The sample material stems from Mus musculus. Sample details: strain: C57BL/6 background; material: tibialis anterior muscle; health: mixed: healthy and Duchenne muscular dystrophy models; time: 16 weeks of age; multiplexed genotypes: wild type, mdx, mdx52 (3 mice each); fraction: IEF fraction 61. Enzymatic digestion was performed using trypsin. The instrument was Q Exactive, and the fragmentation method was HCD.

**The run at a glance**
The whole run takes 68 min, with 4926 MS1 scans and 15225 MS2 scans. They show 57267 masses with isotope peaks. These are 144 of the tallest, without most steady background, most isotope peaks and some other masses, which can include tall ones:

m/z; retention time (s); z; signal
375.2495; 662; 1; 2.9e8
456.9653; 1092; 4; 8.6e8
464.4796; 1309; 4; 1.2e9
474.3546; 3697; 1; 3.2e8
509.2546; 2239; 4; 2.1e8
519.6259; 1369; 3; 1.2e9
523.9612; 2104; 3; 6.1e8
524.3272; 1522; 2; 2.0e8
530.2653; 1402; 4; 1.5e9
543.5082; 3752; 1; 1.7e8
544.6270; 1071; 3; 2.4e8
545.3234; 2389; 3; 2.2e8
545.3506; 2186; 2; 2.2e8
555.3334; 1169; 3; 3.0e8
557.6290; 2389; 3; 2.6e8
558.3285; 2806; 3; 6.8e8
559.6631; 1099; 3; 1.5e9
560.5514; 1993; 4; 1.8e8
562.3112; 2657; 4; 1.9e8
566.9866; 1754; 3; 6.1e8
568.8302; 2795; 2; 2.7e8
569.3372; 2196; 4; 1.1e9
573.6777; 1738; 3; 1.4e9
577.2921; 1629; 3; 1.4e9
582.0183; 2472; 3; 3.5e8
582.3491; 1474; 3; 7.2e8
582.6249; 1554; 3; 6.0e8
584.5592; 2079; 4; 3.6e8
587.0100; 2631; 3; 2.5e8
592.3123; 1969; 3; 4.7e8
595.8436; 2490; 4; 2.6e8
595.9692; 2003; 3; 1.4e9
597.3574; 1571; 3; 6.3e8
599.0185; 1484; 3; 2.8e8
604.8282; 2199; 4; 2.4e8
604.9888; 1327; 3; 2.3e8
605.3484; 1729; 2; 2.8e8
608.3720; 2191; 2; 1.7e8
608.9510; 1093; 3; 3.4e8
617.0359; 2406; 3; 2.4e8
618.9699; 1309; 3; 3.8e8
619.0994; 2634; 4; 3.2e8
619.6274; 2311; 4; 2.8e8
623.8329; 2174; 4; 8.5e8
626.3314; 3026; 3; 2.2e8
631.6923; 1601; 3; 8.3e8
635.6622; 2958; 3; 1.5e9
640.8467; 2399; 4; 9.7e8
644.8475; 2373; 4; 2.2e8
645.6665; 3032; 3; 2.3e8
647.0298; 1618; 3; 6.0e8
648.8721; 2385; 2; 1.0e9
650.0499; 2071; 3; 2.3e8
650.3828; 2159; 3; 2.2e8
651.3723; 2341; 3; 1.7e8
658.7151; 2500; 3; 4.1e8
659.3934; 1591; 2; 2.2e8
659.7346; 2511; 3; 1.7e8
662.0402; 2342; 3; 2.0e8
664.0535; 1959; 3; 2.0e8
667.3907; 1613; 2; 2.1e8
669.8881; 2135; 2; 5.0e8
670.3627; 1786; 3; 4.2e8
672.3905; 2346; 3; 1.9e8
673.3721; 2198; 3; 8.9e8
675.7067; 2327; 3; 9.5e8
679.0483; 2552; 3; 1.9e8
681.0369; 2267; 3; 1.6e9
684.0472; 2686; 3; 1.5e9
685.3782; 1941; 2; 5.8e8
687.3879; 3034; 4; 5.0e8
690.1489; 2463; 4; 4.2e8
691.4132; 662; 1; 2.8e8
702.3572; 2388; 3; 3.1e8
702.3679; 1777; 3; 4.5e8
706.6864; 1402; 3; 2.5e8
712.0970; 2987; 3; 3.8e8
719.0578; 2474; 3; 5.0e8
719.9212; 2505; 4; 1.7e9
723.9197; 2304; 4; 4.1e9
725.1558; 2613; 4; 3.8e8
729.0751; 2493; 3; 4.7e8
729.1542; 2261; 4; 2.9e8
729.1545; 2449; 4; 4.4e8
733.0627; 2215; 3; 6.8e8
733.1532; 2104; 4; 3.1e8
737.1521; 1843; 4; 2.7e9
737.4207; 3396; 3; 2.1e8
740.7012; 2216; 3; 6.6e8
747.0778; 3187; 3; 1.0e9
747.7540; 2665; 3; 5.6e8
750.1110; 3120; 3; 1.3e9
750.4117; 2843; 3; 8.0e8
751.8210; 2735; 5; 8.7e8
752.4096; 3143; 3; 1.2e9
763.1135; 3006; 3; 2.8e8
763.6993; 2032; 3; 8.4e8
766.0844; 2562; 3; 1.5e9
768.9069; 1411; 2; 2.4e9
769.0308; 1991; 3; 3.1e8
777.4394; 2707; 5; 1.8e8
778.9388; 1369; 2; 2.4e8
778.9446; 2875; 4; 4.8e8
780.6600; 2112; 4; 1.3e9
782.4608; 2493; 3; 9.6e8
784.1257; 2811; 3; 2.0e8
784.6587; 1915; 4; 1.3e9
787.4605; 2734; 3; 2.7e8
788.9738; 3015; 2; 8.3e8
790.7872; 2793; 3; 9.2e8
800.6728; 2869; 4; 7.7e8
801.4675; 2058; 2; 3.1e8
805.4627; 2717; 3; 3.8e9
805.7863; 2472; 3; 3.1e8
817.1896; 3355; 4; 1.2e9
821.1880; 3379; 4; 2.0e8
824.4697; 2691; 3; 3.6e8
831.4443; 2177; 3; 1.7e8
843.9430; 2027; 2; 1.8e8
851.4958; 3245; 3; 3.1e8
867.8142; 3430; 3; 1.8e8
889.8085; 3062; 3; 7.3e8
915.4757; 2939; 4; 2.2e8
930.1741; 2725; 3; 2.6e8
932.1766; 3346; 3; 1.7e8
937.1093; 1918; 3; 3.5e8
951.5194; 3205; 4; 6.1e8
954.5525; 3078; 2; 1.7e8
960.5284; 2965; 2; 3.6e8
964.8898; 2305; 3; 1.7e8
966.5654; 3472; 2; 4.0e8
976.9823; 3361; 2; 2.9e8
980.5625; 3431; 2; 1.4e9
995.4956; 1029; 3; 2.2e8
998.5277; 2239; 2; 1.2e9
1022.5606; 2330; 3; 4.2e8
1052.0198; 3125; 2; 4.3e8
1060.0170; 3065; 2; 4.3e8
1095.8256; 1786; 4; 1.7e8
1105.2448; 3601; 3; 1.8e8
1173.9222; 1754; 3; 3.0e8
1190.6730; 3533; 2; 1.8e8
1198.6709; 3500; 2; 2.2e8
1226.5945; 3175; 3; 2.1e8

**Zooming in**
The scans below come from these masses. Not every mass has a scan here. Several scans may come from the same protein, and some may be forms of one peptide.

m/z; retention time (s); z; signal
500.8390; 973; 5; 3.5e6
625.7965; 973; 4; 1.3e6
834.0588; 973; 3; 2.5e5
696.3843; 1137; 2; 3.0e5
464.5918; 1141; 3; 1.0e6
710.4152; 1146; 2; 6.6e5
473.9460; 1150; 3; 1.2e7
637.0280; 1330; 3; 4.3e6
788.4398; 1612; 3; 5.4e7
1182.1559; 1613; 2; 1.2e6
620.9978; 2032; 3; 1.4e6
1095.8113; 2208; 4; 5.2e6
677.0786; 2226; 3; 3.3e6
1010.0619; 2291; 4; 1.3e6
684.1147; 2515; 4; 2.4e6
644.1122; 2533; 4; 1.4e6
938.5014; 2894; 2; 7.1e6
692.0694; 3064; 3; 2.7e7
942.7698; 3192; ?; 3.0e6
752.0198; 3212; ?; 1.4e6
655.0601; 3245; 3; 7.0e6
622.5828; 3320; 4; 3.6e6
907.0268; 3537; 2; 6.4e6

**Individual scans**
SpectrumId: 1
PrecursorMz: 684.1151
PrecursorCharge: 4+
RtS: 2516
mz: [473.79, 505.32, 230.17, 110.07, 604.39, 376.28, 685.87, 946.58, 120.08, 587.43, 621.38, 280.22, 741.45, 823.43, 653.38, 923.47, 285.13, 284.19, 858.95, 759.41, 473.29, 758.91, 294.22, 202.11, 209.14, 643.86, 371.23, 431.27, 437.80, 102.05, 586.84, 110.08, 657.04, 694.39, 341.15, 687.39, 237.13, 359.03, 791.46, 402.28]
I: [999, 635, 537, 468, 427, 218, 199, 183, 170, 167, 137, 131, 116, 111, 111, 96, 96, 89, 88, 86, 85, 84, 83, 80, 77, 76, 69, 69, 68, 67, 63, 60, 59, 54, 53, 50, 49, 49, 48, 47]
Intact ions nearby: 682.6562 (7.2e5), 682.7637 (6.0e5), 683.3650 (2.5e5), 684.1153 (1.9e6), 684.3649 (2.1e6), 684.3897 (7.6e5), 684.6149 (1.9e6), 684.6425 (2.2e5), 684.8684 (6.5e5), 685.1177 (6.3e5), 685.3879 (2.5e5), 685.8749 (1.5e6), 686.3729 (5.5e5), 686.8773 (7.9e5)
Shortlist: not identified

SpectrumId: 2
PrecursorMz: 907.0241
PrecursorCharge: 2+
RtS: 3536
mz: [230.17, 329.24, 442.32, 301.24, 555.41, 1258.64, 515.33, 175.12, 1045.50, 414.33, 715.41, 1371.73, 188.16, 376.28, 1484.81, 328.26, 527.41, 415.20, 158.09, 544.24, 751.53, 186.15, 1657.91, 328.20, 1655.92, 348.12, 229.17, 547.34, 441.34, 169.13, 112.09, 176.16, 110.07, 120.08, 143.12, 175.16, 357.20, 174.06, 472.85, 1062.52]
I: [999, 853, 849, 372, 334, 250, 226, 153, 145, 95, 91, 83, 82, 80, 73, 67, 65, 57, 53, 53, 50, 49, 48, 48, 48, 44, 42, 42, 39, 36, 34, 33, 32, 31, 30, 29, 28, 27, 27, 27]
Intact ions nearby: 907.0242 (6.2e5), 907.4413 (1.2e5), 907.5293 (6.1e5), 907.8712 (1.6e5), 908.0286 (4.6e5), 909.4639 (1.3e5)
Shortlist:
  [+229.1629]-VLLPVW[+31.9898]EAEGLGLR (prob. 0.90)
Source protein: E3 ubiquitin-protein ligase HECTD3 (Hectd3, Q3U487)
Matched peaks:
ion	m/z
cleaved tag	230.17
b1	329.24
b2	442.32
a1	301.24
b3	555.41
y11	1258.64
y5	515.33
y1	175.12
y9-NH3	1045.50
a2	414.33
y7	715.41
y12	1371.73
y13	1484.81
a3	527.41
int. PVW[+31.9898]	415.20
y1-NH3	158.09
int. PVW[+31.9898]E	544.24
b5	751.53
y3-NH3	328.20
int. W[+31.9898]E	348.12
imm R-NH3	112.09
y9	1062.52

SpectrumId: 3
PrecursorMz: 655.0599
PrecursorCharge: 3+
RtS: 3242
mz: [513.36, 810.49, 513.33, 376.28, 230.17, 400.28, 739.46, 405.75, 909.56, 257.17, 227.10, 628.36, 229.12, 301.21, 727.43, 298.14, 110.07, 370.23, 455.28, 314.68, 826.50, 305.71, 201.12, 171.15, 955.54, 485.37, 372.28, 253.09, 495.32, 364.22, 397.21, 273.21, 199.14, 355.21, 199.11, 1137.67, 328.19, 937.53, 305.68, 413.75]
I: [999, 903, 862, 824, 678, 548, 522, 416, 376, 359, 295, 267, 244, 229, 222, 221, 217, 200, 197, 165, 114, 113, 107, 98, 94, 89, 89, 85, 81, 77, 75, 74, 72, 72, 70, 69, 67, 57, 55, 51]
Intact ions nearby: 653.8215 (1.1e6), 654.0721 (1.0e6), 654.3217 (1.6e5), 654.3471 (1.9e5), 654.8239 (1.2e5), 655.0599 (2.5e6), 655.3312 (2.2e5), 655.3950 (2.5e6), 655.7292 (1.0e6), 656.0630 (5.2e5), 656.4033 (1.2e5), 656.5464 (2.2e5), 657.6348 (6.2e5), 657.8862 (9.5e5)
Shortlist:
  [+229.1629]-AVIPEAVVEVVDHK[+229.1629] (prob. 0.99)
Source protein: Protein arginine N-methyltransferase 3 (Prmt3, Q922H1)
Matched peaks:
ion	m/z
b3	513.36
b6	810.49
y2	513.33
y1	376.28
cleaved tag	230.17
b2	400.28
b5	739.46
b7	909.56
y2++	257.17
int. PE	227.10
y3	628.36
int. VE	229.12
b1	301.21
y4	727.43
int. PEA	298.14
imm H	110.07
y3++	314.68
y5	826.50
int. VE-CO	201.12
int. VV-CO	171.15
y6	955.54
a3	485.37
a2	372.28
int. DH	253.09
y2-H2O	495.32
y4++	364.22
int. PEAV	397.21
a1	273.21
int. VV	199.14
y4-H2O++	355.21
int. PE-CO	199.11
b9	1137.67
int. VVE	328.19
y6-H2O	937.53
y3-H2O++	305.68
y5++	413.75

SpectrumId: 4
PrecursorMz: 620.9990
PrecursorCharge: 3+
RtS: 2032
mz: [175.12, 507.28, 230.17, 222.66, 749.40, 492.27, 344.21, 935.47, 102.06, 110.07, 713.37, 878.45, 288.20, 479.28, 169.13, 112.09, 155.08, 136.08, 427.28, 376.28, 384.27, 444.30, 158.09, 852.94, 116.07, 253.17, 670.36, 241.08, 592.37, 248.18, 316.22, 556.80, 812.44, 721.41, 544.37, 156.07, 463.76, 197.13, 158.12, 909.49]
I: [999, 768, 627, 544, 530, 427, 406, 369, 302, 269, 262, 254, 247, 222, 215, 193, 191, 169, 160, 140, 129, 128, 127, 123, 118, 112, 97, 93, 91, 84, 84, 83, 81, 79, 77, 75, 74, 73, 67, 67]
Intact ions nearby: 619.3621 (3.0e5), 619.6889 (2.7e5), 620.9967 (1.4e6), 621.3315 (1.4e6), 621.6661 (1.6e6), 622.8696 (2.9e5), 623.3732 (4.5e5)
Shortlist:
  [+229.1629]-NYLEEGPVGNDIRR (prob. 0.99)
Source protein: AMP deaminase 1 (Ampd1, Q3V1D3)
Matched peaks:
ion	m/z
y1	175.12
b2	507.28
cleaved tag	230.17
y3++	222.66
b4	749.40
y9++	492.27
b1	344.21
b6	935.47
imm E	102.06
y6-NH3	713.37
b5	878.45
a2	479.28
int. PV-CO	169.13
imm R-NH3	112.09
int. GP	155.08
imm Y	136.08
y3-NH3	427.28
y3	444.30
y1-NH3	158.09
a3	592.37
a1	316.22
y10++	556.80
y7-NH3	812.44
a4	721.41
y8++	463.76
int. PV	197.13
y8-NH3	909.49

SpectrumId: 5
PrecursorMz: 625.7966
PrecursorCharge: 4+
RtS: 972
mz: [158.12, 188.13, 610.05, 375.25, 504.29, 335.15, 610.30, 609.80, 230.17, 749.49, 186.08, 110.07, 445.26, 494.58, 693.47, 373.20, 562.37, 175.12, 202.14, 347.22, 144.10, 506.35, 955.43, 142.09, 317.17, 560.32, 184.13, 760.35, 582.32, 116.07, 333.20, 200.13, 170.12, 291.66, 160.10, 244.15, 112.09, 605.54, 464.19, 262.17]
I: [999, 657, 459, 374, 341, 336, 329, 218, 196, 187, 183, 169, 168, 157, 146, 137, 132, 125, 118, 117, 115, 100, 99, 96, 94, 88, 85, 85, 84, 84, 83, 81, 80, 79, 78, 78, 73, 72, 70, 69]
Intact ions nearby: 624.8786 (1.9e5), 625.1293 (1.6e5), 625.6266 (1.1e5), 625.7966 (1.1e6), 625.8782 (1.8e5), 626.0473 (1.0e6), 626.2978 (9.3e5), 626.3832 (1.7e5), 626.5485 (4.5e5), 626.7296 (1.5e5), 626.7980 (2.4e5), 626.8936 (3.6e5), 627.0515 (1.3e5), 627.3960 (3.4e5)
Shortlist:
  [+229.1629]-TNHEEDK[+229.1629]M[+15.9949]RYEEEC[+57.0215]R (prob. 0.90)
Source protein: Nexilin (Nexn, Q7TPW1)
Matched peaks:
ion	m/z
parent-CH4SO++++ iso1	610.05
y2	335.15
parent-CH4SO++++ iso2	610.30
parent-CH4SO++++	609.80
cleaved tag	230.17
imm H	110.07
b2	445.26
y1	175.12
b6	955.43
b3	582.32
b3++	291.66
imm R-NH3	112.09
y3	464.19

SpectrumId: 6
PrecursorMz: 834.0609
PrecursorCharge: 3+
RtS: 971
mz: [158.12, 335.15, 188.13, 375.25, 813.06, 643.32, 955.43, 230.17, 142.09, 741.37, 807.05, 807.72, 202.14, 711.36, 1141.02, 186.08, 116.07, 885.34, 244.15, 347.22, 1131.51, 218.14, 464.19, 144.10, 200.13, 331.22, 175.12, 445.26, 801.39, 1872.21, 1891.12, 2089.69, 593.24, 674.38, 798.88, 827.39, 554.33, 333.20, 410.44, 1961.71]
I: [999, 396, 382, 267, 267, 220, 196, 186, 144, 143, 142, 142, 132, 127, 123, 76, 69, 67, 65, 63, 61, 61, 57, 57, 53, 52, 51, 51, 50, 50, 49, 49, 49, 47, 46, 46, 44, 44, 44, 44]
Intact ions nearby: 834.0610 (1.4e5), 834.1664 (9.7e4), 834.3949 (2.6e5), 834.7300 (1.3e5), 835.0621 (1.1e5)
The same neutral mass as scan 5, in a different charge state and at about the same time. Recurring here: scan 5's b2, b6, y1, y2 and y3.
Shortlist:
  [+229.1629]-TNHEEDK[+229.1629]M[+15.9949]RYEEEC[+57.0215]R (prob. 0.99)
Source protein: Nexilin (Nexn, Q7TPW1)
Matched peaks:
ion	m/z
y2	335.15
b6	955.43
cleaved tag	230.17
b4	711.36
y6	885.34
y3	464.19
b1	331.22
y1	175.12
b2	445.26
y4	593.24
a3	554.33

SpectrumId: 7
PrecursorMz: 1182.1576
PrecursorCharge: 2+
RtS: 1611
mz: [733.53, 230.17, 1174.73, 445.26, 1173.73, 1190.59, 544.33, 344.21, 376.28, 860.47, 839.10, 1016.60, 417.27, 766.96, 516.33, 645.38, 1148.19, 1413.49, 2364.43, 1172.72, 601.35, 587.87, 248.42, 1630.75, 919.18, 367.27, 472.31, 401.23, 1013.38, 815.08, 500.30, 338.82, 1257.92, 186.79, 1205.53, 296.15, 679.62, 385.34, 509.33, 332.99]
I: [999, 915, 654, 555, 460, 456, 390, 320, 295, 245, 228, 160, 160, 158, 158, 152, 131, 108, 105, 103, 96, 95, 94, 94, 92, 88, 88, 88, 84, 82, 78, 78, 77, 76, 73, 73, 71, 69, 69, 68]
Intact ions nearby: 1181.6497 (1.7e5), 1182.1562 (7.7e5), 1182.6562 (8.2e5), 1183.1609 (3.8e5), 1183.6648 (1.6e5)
Shortlist:
  [+229.1629]-NTVTQSASGDPEVDK[+229.1629]K[+229.1629] (prob. 0.99)
Source protein: Eukaryotic translation initiation factor 2A (Eif2a, Q8BJW6)
Matched peaks:
ion	m/z
y2	733.53
cleaved tag	230.17
y6 iso1	1174.73
b2	445.26
y6	1173.73
b10	1190.59
b3	544.33
b1	344.21
y1	376.28
b6	860.47
a2	417.27
a3	516.33
b4	645.38

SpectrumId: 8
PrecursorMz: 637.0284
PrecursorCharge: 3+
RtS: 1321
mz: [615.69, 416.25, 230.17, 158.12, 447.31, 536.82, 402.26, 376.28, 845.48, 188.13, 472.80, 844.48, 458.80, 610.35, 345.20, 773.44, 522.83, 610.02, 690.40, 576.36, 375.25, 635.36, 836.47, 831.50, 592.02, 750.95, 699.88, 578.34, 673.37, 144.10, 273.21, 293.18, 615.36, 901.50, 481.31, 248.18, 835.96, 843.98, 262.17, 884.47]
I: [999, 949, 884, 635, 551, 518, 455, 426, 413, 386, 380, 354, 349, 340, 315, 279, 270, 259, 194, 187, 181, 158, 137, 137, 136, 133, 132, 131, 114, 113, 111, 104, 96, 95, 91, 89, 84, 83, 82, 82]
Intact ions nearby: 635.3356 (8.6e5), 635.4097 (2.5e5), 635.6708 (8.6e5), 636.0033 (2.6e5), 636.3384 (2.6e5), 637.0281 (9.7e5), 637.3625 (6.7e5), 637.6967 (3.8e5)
Shortlist:
  [+229.1629]-DK[+229.1629]EIQM[+15.9949]NEAK[+229.1629] (prob. 0.99)
Source protein: Autophagy-related protein 16-1 (Atg16l1, Q8C0J2)
Matched peaks:
ion	m/z
parent-CH4SO+++	615.69
b3++	416.25
cleaved tag	230.17
y2	447.31
b5++	536.82
y1	376.28
b4++	472.80
b1	345.20
y5-CH4SO	773.44
y4	690.40
y3	576.36
b3	831.50
y4-NH3	673.37
y6-CH4SO	901.50

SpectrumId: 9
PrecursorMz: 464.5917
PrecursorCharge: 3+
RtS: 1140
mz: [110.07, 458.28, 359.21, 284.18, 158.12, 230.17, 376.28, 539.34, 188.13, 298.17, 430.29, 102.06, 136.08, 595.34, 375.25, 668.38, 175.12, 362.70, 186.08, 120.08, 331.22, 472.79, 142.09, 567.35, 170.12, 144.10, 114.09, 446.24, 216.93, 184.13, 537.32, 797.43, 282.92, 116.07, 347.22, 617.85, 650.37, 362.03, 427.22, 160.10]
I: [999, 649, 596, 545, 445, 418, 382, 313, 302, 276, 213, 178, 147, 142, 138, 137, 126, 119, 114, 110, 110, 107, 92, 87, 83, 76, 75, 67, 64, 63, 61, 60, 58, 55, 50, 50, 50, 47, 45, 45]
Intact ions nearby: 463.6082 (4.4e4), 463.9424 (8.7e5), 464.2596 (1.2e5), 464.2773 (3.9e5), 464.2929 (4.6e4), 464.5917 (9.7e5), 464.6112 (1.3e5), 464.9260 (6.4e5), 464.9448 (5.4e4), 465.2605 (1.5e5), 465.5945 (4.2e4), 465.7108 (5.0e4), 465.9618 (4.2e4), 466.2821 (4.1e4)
Shortlist:
  [+229.1629]-EVHEEYK[+229.1629] (prob. 0.99)
Source protein: RNA-binding protein Ro60 (RO60, O08848)
Matched peaks:
ion	m/z
imm H	110.07
b2	458.28
b1	359.21
cleaved tag	230.17
y1	376.28
y2	539.34
b3++	298.17
a2	430.29
imm E	102.06
imm Y	136.08
b3	595.34
y3	668.38
b4++	362.70
a1	331.22
a3	567.35
y4	797.43
y3-H2O	650.37
b5++	427.22

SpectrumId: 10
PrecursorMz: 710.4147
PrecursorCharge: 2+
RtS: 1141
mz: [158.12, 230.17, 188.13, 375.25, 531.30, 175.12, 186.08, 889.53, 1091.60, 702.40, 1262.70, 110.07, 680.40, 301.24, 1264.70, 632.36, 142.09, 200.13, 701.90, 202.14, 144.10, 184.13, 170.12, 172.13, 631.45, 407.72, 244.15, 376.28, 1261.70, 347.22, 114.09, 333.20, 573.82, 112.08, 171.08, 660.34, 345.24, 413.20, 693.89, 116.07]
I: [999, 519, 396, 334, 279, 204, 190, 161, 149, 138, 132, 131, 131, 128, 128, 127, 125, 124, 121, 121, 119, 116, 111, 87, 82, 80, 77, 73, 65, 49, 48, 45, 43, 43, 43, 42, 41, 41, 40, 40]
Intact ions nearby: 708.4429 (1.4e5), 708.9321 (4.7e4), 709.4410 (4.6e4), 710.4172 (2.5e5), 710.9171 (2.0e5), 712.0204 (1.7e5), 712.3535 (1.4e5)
Shortlist:
  [+229.1629]-VSDEEK[+229.1629]VR (prob. 0.99)
Source protein: F-actin-capping protein subunit alpha-1 (Capza1, P47753)
Matched peaks:
ion	m/z
cleaved tag	230.17
b3	531.30
y1	175.12
y5	889.53
y7	1091.60
parent-NH3++ iso1	702.40
a1	301.24
parent-NH3++	701.90
y3	631.45
b6++	573.82
b4	660.34

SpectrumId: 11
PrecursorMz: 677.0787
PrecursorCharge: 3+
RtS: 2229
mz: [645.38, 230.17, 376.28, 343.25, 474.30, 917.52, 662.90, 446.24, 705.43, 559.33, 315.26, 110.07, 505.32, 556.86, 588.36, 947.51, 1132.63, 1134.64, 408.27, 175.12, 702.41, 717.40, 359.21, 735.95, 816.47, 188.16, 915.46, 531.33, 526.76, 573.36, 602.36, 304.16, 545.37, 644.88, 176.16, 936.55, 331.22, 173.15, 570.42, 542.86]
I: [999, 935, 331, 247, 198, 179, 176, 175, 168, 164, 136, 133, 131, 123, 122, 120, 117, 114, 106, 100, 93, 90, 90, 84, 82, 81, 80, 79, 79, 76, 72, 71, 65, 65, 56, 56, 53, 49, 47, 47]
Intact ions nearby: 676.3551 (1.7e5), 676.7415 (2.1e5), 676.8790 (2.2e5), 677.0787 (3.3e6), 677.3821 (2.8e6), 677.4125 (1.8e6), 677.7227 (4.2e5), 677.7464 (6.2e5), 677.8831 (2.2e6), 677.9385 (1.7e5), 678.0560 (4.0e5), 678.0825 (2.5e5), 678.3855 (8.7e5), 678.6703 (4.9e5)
Shortlist:
  [+229.1629]-ESLPVK[+229.1629]PDTVEK[+229.1629] (prob. 0.99)
Source protein: Protein DENND6A (Dennd6a, Q8BH65)
Matched peaks:
ion	m/z
cleaved tag	230.17
y1	376.28
y6	917.52
b8++	662.90
b2	446.24
y4	705.43
b3	559.33
y2	505.32
b6++	556.86
b1	359.21
y9++	735.95
a3	531.33
a1	331.22

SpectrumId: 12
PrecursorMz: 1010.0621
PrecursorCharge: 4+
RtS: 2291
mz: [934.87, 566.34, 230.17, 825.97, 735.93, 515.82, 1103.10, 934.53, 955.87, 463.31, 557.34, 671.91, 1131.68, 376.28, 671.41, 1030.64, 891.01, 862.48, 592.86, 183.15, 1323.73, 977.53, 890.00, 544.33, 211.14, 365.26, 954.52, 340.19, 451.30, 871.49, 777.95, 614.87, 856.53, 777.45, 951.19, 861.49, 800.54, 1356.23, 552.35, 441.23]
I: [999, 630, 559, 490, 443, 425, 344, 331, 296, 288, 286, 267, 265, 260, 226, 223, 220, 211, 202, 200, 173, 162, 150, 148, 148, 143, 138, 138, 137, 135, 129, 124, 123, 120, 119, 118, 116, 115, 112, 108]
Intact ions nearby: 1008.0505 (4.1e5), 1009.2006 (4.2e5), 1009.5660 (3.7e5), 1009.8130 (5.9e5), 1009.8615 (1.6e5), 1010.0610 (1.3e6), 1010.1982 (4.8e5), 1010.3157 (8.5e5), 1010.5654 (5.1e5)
Shortlist:
  [+229.1629]-K[+229.1629]AAATETPIETSTAPSLEGAPK[+229.1629]ETSETSVSK[+229.1629] isolated at M+2 (prob. 0.99)
Source protein: Nascent polypeptide-associated complex subunit alpha, muscle-specific form (Naca, P70670)
Matched peaks:
ion	m/z
b7++	566.34
cleaved tag	230.17
y11++	825.97
b10++	735.93
b6++	515.82
y17++	1103.10
y2	463.31
b7-H2O++	557.34
b9++ iso1	671.91
b7	1131.68
y1	376.28
b9++	671.41
b6	1030.64
int. PI-CO	183.15
y13++	890.00
int. PI	211.14
b3++	365.26
y14++	954.52
int. PIE	340.19
b5++	451.30
b13-H2O++	871.49
b11-NH3++	777.95
b8++	614.87
y10++	777.45
y12++	861.49
b4	800.54
int. ETPI	441.23

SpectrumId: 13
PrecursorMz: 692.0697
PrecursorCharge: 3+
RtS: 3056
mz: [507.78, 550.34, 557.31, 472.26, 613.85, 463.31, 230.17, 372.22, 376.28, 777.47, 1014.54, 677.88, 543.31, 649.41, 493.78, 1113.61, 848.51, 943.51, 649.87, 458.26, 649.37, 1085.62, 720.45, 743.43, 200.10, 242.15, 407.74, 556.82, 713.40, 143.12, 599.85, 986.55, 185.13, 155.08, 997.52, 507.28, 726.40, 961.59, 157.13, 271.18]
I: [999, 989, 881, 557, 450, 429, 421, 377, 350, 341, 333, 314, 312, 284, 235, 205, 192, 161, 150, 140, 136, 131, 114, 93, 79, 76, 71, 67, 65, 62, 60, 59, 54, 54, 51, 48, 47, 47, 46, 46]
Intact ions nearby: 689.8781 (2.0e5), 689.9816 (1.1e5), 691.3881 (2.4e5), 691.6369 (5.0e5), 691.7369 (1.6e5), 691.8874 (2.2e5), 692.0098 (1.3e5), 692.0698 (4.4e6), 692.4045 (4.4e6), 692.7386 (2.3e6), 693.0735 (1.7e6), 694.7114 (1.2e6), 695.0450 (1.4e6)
Shortlist:
  [+229.1629]-LREDAEAVLAGAVSSK[+229.1629] (prob. 0.99)
Source protein: Mitochondrial coenzyme A transporter SLC25A42 (Slc25a42, Q8R0Y8)
Matched peaks:
ion	m/z
b7++	507.78
y3	550.34
b8++	557.31
b6++	472.26
b9++	613.85
y2	463.31
cleaved tag	230.17
b4++	372.22
y1	376.28
y6	777.47
b7	1014.54
b11++	677.88
y4	649.41
b8	1113.61
y7	848.51
b6	943.51
b10++ iso1	649.87
b10++	649.37
a8	1085.62
y5	720.45
b4	743.43
int. AGA	200.10
int. LAG	242.15
b5++	407.74
b12++	713.40
a7	986.55
int. LA	185.13
b7-NH3	997.52
b4-NH3	726.40
y8	961.59
int. LA-CO	157.13

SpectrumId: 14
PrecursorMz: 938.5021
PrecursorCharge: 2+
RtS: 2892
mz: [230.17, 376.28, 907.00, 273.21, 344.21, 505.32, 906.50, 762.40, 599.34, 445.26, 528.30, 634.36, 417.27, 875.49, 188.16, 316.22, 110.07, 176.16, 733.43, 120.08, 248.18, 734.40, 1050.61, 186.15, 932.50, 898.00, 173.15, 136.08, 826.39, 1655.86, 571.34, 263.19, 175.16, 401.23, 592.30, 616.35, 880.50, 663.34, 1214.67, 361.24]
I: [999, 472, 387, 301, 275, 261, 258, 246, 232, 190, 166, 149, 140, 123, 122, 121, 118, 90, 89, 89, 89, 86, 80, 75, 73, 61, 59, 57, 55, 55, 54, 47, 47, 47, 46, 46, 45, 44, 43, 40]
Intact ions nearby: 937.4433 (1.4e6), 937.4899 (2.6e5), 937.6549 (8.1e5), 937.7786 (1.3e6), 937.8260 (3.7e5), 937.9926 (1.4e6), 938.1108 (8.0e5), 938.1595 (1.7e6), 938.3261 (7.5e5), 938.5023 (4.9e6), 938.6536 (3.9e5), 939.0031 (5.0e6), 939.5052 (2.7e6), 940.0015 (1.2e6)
Shortlist:
  [+229.1629]-NTM[+15.9949]AYIGFVEEK[+229.1629] (prob. 0.99)
Source protein: PDZ and LIM domain protein 5 (Pdlim5, Q8CI51)
Matched peaks:
ion	m/z
cleaved tag	230.17
y1	376.28
parent-CH4SO++ iso1	907.00
b1	344.21
y2	505.32
parent-CH4SO++	906.50
b5-CH4SO	762.40
b4-CH4SO	599.34
b2	445.26
b3-CH4SO	528.30
y3	634.36
a2	417.27
b6-CH4SO	875.49
a1	316.22
y4	733.43
imm F	120.08
y7	1050.61
b7-CH4SO	932.50
imm Y	136.08
b5	826.39
b3	592.30
y3-H2O	616.35
y5	880.50
b4	663.34

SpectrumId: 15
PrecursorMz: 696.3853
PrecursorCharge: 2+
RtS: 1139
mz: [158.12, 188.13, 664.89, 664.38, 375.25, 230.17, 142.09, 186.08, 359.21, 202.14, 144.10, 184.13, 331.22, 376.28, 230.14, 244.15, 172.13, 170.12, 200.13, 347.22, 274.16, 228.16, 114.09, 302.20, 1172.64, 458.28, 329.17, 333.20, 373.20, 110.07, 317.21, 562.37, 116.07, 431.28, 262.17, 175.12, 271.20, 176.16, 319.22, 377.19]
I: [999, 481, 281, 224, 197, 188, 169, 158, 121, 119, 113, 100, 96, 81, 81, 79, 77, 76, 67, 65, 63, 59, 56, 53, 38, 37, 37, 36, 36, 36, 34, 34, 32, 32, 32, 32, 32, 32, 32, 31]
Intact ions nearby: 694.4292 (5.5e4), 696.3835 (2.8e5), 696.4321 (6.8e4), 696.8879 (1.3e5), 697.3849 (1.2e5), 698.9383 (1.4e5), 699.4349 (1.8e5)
Same neutral mass as scan 9, at another charge and at about the same time. The peaks in common include scan 9's b1, b2 and y1.
Shortlist:
  [+229.1629]-EVHEEYK[+229.1629] (prob. 0.90)
Source protein: RNA-binding protein Ro60 (RO60, O08848)
Matched peaks:
ion	m/z
cleaved tag	230.17
b1	359.21
a1	331.22
y1	376.28
b2	458.28
imm H	110.07

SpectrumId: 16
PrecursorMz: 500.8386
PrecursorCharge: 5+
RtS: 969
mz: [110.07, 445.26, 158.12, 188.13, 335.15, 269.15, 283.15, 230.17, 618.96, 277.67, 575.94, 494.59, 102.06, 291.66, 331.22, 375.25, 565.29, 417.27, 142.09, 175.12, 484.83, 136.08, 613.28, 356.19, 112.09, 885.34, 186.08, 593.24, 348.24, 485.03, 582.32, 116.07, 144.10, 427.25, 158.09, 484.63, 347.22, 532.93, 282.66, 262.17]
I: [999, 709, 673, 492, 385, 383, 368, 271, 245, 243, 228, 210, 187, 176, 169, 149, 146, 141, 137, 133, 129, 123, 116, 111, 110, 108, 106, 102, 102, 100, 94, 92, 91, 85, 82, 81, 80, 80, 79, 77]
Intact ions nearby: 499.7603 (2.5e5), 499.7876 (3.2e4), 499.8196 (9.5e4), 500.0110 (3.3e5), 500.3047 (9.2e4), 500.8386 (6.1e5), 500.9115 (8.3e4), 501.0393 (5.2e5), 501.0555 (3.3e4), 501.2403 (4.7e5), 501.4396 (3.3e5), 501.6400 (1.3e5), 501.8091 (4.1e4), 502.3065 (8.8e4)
The same neutral mass as scan 5, in a different charge state and at about the same time. Recurring here: scan 5's b2, b3, b3++, y1 and y2.
Shortlist:
  [+229.1629]-TNHEEDK[+229.1629]M[+15.9949]RYEEEC[+57.0215]R (prob. 0.99)
Source protein: Nexilin (Nexn, Q7TPW1)
Matched peaks:
ion	m/z
imm H	110.07
b2	445.26
y2	335.15
b3-NH3++	283.15
cleaved tag	230.17
imm E	102.06
b3++	291.66
b1	331.22
b3-NH3	565.29
a2	417.27
y1	175.12
imm Y	136.08
b4++	356.19
imm R-NH3	112.09
y6	885.34
y4	593.24
b3	582.32
b2-H2O	427.25
y1-NH3	158.09
b3-H2O++	282.66

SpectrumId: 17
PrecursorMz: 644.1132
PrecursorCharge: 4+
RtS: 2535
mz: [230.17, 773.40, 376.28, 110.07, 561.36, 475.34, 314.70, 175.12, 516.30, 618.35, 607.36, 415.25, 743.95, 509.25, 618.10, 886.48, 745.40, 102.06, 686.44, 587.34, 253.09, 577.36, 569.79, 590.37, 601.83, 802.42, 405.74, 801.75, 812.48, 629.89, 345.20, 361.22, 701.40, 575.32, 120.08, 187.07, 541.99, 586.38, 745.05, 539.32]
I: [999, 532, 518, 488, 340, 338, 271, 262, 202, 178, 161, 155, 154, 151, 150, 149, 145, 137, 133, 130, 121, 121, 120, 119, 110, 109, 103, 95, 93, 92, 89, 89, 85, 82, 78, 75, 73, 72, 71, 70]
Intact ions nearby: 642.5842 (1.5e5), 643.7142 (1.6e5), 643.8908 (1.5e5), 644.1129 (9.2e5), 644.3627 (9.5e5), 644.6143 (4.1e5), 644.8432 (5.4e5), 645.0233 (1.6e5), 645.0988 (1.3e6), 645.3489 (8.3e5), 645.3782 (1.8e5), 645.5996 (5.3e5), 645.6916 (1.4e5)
Shortlist:
  [+229.1629]-GTQAGEIHDLK[+229.1629]DM[+15.9949]LDVK[+229.1629] (prob. 0.98)
Source protein: ELKS/Rab6-interacting/CAST family member 1 (Erc1, Q99MI1)
Matched peaks:
ion	m/z
cleaved tag	230.17
b6	773.40
y1	376.28
imm H	110.07
y2	475.34
b3	516.30
b7	886.48
a6	745.40
imm E	102.06
y4-NH3	686.44
b4	587.34
b9++	569.79
y3	590.37
int. DLK[+229.1629]D	701.40
b12+++	575.32
int. DLK[+229.1629]	586.38

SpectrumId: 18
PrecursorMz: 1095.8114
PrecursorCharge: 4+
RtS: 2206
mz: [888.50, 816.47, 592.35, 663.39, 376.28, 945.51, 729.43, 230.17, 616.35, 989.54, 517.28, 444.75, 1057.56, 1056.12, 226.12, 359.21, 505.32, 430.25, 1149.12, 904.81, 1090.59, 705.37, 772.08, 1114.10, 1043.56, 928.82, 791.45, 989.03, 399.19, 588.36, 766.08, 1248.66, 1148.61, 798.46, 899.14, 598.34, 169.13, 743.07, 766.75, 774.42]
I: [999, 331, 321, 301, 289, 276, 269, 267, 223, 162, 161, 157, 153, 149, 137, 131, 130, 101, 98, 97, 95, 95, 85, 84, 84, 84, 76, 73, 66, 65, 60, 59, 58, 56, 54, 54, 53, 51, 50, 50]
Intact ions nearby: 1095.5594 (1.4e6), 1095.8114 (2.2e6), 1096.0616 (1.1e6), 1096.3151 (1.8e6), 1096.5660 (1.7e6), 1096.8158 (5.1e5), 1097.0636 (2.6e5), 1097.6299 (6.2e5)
Shortlist:
  [+229.1629]-EASVLSPTATSSGK[+229.1629]DSHISPVSDAC[+57.0215]STGTTTPQASEK[+229.1629] isolated at M+1 (prob. 0.99)
Source protein: Nascent polypeptide-associated complex subunit alpha, muscle-specific form (Naca, P70670)
Matched peaks:
ion	m/z
y6	888.50
b6	816.47
y3	592.35
y4	663.39
y1	376.28
b15++	945.51
b5	729.43
cleaved tag	230.17
b4	616.35
y7	989.54
b3	517.28
y6++	444.75
b17++	1057.56
int. PQ	226.12
b1	359.21
y2	505.32
b2	430.25
b19-H2O++ iso1	1149.12
b23+++	904.81
y8	1090.59
b17+++	705.37
b19+++	772.08
b18++	1114.10
y5	791.45
b16++	989.03
int. PVSD	399.19
a4	588.36
y10	1248.66
b19-H2O++	1148.61
b6-H2O	798.46
b4-H2O	598.34
b18+++	743.07
y5-NH3	774.42

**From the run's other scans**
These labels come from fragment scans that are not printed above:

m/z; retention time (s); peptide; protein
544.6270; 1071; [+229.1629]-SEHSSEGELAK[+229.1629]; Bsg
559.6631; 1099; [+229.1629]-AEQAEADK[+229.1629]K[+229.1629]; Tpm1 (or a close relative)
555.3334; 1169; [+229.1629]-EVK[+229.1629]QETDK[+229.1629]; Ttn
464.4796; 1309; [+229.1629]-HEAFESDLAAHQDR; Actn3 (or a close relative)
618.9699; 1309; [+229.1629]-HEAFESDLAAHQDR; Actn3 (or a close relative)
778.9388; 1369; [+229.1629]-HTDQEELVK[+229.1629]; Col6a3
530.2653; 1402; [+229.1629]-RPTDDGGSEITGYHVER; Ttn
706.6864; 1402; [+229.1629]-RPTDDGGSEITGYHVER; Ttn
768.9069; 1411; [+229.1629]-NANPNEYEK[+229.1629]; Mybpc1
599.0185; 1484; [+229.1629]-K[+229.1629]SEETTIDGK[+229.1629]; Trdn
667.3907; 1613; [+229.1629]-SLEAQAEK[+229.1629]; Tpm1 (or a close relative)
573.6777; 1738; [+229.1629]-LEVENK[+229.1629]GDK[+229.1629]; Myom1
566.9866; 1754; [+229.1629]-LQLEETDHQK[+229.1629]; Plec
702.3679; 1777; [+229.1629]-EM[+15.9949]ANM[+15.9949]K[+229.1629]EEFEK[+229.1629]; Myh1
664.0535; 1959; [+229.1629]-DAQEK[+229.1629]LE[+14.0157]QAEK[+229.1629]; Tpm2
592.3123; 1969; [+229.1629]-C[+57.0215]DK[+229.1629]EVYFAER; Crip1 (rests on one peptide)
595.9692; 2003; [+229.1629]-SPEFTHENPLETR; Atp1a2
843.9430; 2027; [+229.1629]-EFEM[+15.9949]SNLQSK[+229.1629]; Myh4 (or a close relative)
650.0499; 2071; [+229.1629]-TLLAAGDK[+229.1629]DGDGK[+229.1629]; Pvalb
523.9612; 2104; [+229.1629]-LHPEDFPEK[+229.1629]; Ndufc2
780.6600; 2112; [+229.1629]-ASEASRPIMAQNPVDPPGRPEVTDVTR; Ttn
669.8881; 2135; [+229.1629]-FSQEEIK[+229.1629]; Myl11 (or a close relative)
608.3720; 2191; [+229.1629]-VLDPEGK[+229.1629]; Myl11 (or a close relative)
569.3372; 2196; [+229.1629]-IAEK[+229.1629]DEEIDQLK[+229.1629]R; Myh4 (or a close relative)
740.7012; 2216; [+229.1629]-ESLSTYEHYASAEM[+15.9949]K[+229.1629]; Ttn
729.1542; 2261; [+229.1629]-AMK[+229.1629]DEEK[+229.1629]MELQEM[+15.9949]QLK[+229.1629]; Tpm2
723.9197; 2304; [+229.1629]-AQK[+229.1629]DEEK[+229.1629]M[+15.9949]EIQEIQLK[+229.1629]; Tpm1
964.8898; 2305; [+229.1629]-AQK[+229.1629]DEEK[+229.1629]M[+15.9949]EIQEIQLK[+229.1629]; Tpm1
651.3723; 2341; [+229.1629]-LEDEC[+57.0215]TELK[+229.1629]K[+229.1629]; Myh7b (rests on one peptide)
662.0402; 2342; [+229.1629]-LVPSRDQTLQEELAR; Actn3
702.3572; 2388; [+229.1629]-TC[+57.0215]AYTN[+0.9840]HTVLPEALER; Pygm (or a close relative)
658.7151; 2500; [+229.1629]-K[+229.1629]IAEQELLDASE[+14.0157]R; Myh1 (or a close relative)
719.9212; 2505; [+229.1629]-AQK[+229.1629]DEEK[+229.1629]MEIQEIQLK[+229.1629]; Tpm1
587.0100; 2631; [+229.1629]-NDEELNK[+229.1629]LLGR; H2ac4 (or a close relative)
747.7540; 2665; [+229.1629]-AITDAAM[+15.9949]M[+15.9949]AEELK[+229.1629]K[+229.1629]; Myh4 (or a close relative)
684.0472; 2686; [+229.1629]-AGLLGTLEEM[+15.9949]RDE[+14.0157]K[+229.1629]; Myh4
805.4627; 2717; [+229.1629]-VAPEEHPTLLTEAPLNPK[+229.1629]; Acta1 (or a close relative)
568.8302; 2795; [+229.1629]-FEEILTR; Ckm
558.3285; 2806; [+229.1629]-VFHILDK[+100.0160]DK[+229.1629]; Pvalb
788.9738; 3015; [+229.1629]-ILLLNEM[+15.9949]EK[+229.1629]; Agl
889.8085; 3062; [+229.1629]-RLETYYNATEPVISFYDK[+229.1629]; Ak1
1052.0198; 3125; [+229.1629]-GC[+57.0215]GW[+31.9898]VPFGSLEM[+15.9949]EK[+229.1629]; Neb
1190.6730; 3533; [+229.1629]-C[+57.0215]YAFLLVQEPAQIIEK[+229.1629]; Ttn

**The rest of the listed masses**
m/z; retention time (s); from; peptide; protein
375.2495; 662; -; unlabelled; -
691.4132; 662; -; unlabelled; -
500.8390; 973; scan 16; [+229.1629]-TNHEEDK[+229.1629]M[+15.9949]RYEEEC[+57.0215]R; Nexn
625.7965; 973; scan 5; [+229.1629]-TNHEEDK[+229.1629]M[+15.9949]RYEEEC[+57.0215]R; Nexn
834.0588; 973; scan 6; [+229.1629]-TNHEEDK[+229.1629]M[+15.9949]RYEEEC[+57.0215]R; Nexn
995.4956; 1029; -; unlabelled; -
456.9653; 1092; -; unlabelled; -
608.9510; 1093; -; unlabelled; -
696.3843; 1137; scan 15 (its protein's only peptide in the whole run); [+229.1629]-EVHEEYK[+229.1629]; RO60 (rests on one peptide)
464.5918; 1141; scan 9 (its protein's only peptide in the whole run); [+229.1629]-EVHEEYK[+229.1629]; RO60 (rests on one peptide)
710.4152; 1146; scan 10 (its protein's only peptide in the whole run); [+229.1629]-VSDEEK[+229.1629]VR; Capza1 (rests on one peptide)
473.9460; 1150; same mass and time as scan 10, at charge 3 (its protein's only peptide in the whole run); [+229.1629]-VSDEEK[+229.1629]VR; Capza1 (rests on one peptide)
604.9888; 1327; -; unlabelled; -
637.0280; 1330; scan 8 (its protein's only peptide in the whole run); [+229.1629]-DK[+229.1629]EIQM[+15.9949]NEAK[+229.1629]; Atg16l1 (rests on one peptide)
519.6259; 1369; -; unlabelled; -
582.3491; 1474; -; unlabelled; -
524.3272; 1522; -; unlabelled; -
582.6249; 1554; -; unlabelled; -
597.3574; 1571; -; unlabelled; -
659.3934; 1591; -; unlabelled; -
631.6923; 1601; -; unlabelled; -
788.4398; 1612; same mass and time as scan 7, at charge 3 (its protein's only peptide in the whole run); [+229.1629]-NTVTQSASGDPEVDK[+229.1629]K[+229.1629]; Eif2a (rests on one peptide)
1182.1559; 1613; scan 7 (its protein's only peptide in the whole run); [+229.1629]-NTVTQSASGDPEVDK[+229.1629]K[+229.1629]; Eif2a (rests on one peptide)
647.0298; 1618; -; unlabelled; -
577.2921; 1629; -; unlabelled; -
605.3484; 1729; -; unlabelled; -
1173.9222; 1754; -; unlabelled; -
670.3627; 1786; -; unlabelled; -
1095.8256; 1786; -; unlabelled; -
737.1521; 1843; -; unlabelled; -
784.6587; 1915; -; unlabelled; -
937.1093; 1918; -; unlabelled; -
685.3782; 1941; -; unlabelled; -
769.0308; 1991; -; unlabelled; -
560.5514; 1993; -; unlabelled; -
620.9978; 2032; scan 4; [+229.1629]-NYLEEGPVGNDIRR; Ampd1
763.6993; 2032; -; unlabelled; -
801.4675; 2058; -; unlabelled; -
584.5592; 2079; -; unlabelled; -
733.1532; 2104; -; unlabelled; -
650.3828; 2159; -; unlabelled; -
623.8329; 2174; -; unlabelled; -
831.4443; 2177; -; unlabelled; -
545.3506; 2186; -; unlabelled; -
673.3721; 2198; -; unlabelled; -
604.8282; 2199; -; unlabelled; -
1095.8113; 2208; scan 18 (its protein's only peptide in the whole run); [+229.1629]-EASVLSPTATSSGK[+229.1629]DSHISPVSDAC[+57.0215]STGTTTPQASEK[+229.1629] isolated at M+1; Naca (rests on one peptide)
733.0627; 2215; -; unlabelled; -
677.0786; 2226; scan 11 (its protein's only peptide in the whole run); [+229.1629]-ESLPVK[+229.1629]PDTVEK[+229.1629]; Dennd6a (rests on one peptide)
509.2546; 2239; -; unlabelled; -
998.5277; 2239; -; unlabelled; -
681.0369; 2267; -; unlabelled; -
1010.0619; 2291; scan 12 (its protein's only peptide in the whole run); [+229.1629]-K[+229.1629]AAATETPIETSTAPSLEGAPK[+229.1629]ETSETSVSK[+229.1629] isolated at M+2; Naca (rests on one peptide)
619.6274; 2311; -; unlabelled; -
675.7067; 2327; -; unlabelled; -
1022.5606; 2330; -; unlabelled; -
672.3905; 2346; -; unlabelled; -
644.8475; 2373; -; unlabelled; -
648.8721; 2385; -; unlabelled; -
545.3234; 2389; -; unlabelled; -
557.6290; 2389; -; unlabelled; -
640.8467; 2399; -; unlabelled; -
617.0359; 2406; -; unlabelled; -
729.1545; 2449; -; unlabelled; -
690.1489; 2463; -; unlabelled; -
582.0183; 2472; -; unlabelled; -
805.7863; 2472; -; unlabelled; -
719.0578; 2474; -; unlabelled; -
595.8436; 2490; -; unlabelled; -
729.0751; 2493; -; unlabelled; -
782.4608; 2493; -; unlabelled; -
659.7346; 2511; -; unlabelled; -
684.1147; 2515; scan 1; unlabelled; -
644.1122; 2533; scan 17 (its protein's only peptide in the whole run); [+229.1629]-GTQAGEIHDLK[+229.1629]DM[+15.9949]LDVK[+229.1629]; Erc1 (rests on one peptide)
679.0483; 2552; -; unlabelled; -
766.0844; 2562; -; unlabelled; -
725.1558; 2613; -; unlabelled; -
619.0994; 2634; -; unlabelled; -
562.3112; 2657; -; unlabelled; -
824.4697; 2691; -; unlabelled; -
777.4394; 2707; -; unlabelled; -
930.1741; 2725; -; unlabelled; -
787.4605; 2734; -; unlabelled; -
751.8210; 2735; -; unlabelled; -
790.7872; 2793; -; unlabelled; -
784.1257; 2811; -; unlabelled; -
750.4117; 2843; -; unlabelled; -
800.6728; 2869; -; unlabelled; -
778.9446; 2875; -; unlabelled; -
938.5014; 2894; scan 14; [+229.1629]-NTM[+15.9949]AYIGFVEEK[+229.1629]; Pdlim5
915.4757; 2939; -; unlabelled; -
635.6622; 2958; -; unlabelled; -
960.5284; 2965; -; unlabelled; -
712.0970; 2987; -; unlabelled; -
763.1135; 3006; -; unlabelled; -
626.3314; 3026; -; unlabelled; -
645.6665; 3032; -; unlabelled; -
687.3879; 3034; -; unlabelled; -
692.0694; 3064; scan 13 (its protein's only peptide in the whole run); [+229.1629]-LREDAEAVLAGAVSSK[+229.1629]; Slc25a42 (rests on one peptide)
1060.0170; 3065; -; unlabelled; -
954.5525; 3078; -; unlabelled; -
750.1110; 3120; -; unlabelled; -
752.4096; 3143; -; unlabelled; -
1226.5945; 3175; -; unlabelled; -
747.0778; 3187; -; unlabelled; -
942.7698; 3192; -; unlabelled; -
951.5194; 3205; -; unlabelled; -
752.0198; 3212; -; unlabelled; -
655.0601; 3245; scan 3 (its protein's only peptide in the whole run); [+229.1629]-AVIPEAVVEVVDHK[+229.1629]; Prmt3 (rests on one peptide)
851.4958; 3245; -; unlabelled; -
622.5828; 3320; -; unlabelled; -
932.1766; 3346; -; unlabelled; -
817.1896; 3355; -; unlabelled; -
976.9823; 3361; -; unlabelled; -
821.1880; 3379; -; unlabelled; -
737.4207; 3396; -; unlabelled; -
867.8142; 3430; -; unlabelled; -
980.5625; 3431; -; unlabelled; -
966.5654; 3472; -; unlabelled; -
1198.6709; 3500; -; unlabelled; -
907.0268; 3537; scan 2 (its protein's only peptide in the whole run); [+229.1629]-VLLPVW[+31.9898]EAEGLGLR; Hectd3 (rests on one peptide)
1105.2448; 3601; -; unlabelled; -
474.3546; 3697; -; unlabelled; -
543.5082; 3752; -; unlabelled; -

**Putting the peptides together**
- Scans 12 and 18: 2 peptides of Nascent polypeptide-associated complex subunit alpha, muscle-specific form (Naca, P70670). These scans cover residues 1680-1710 and 1739-1775 of its 2187 residues.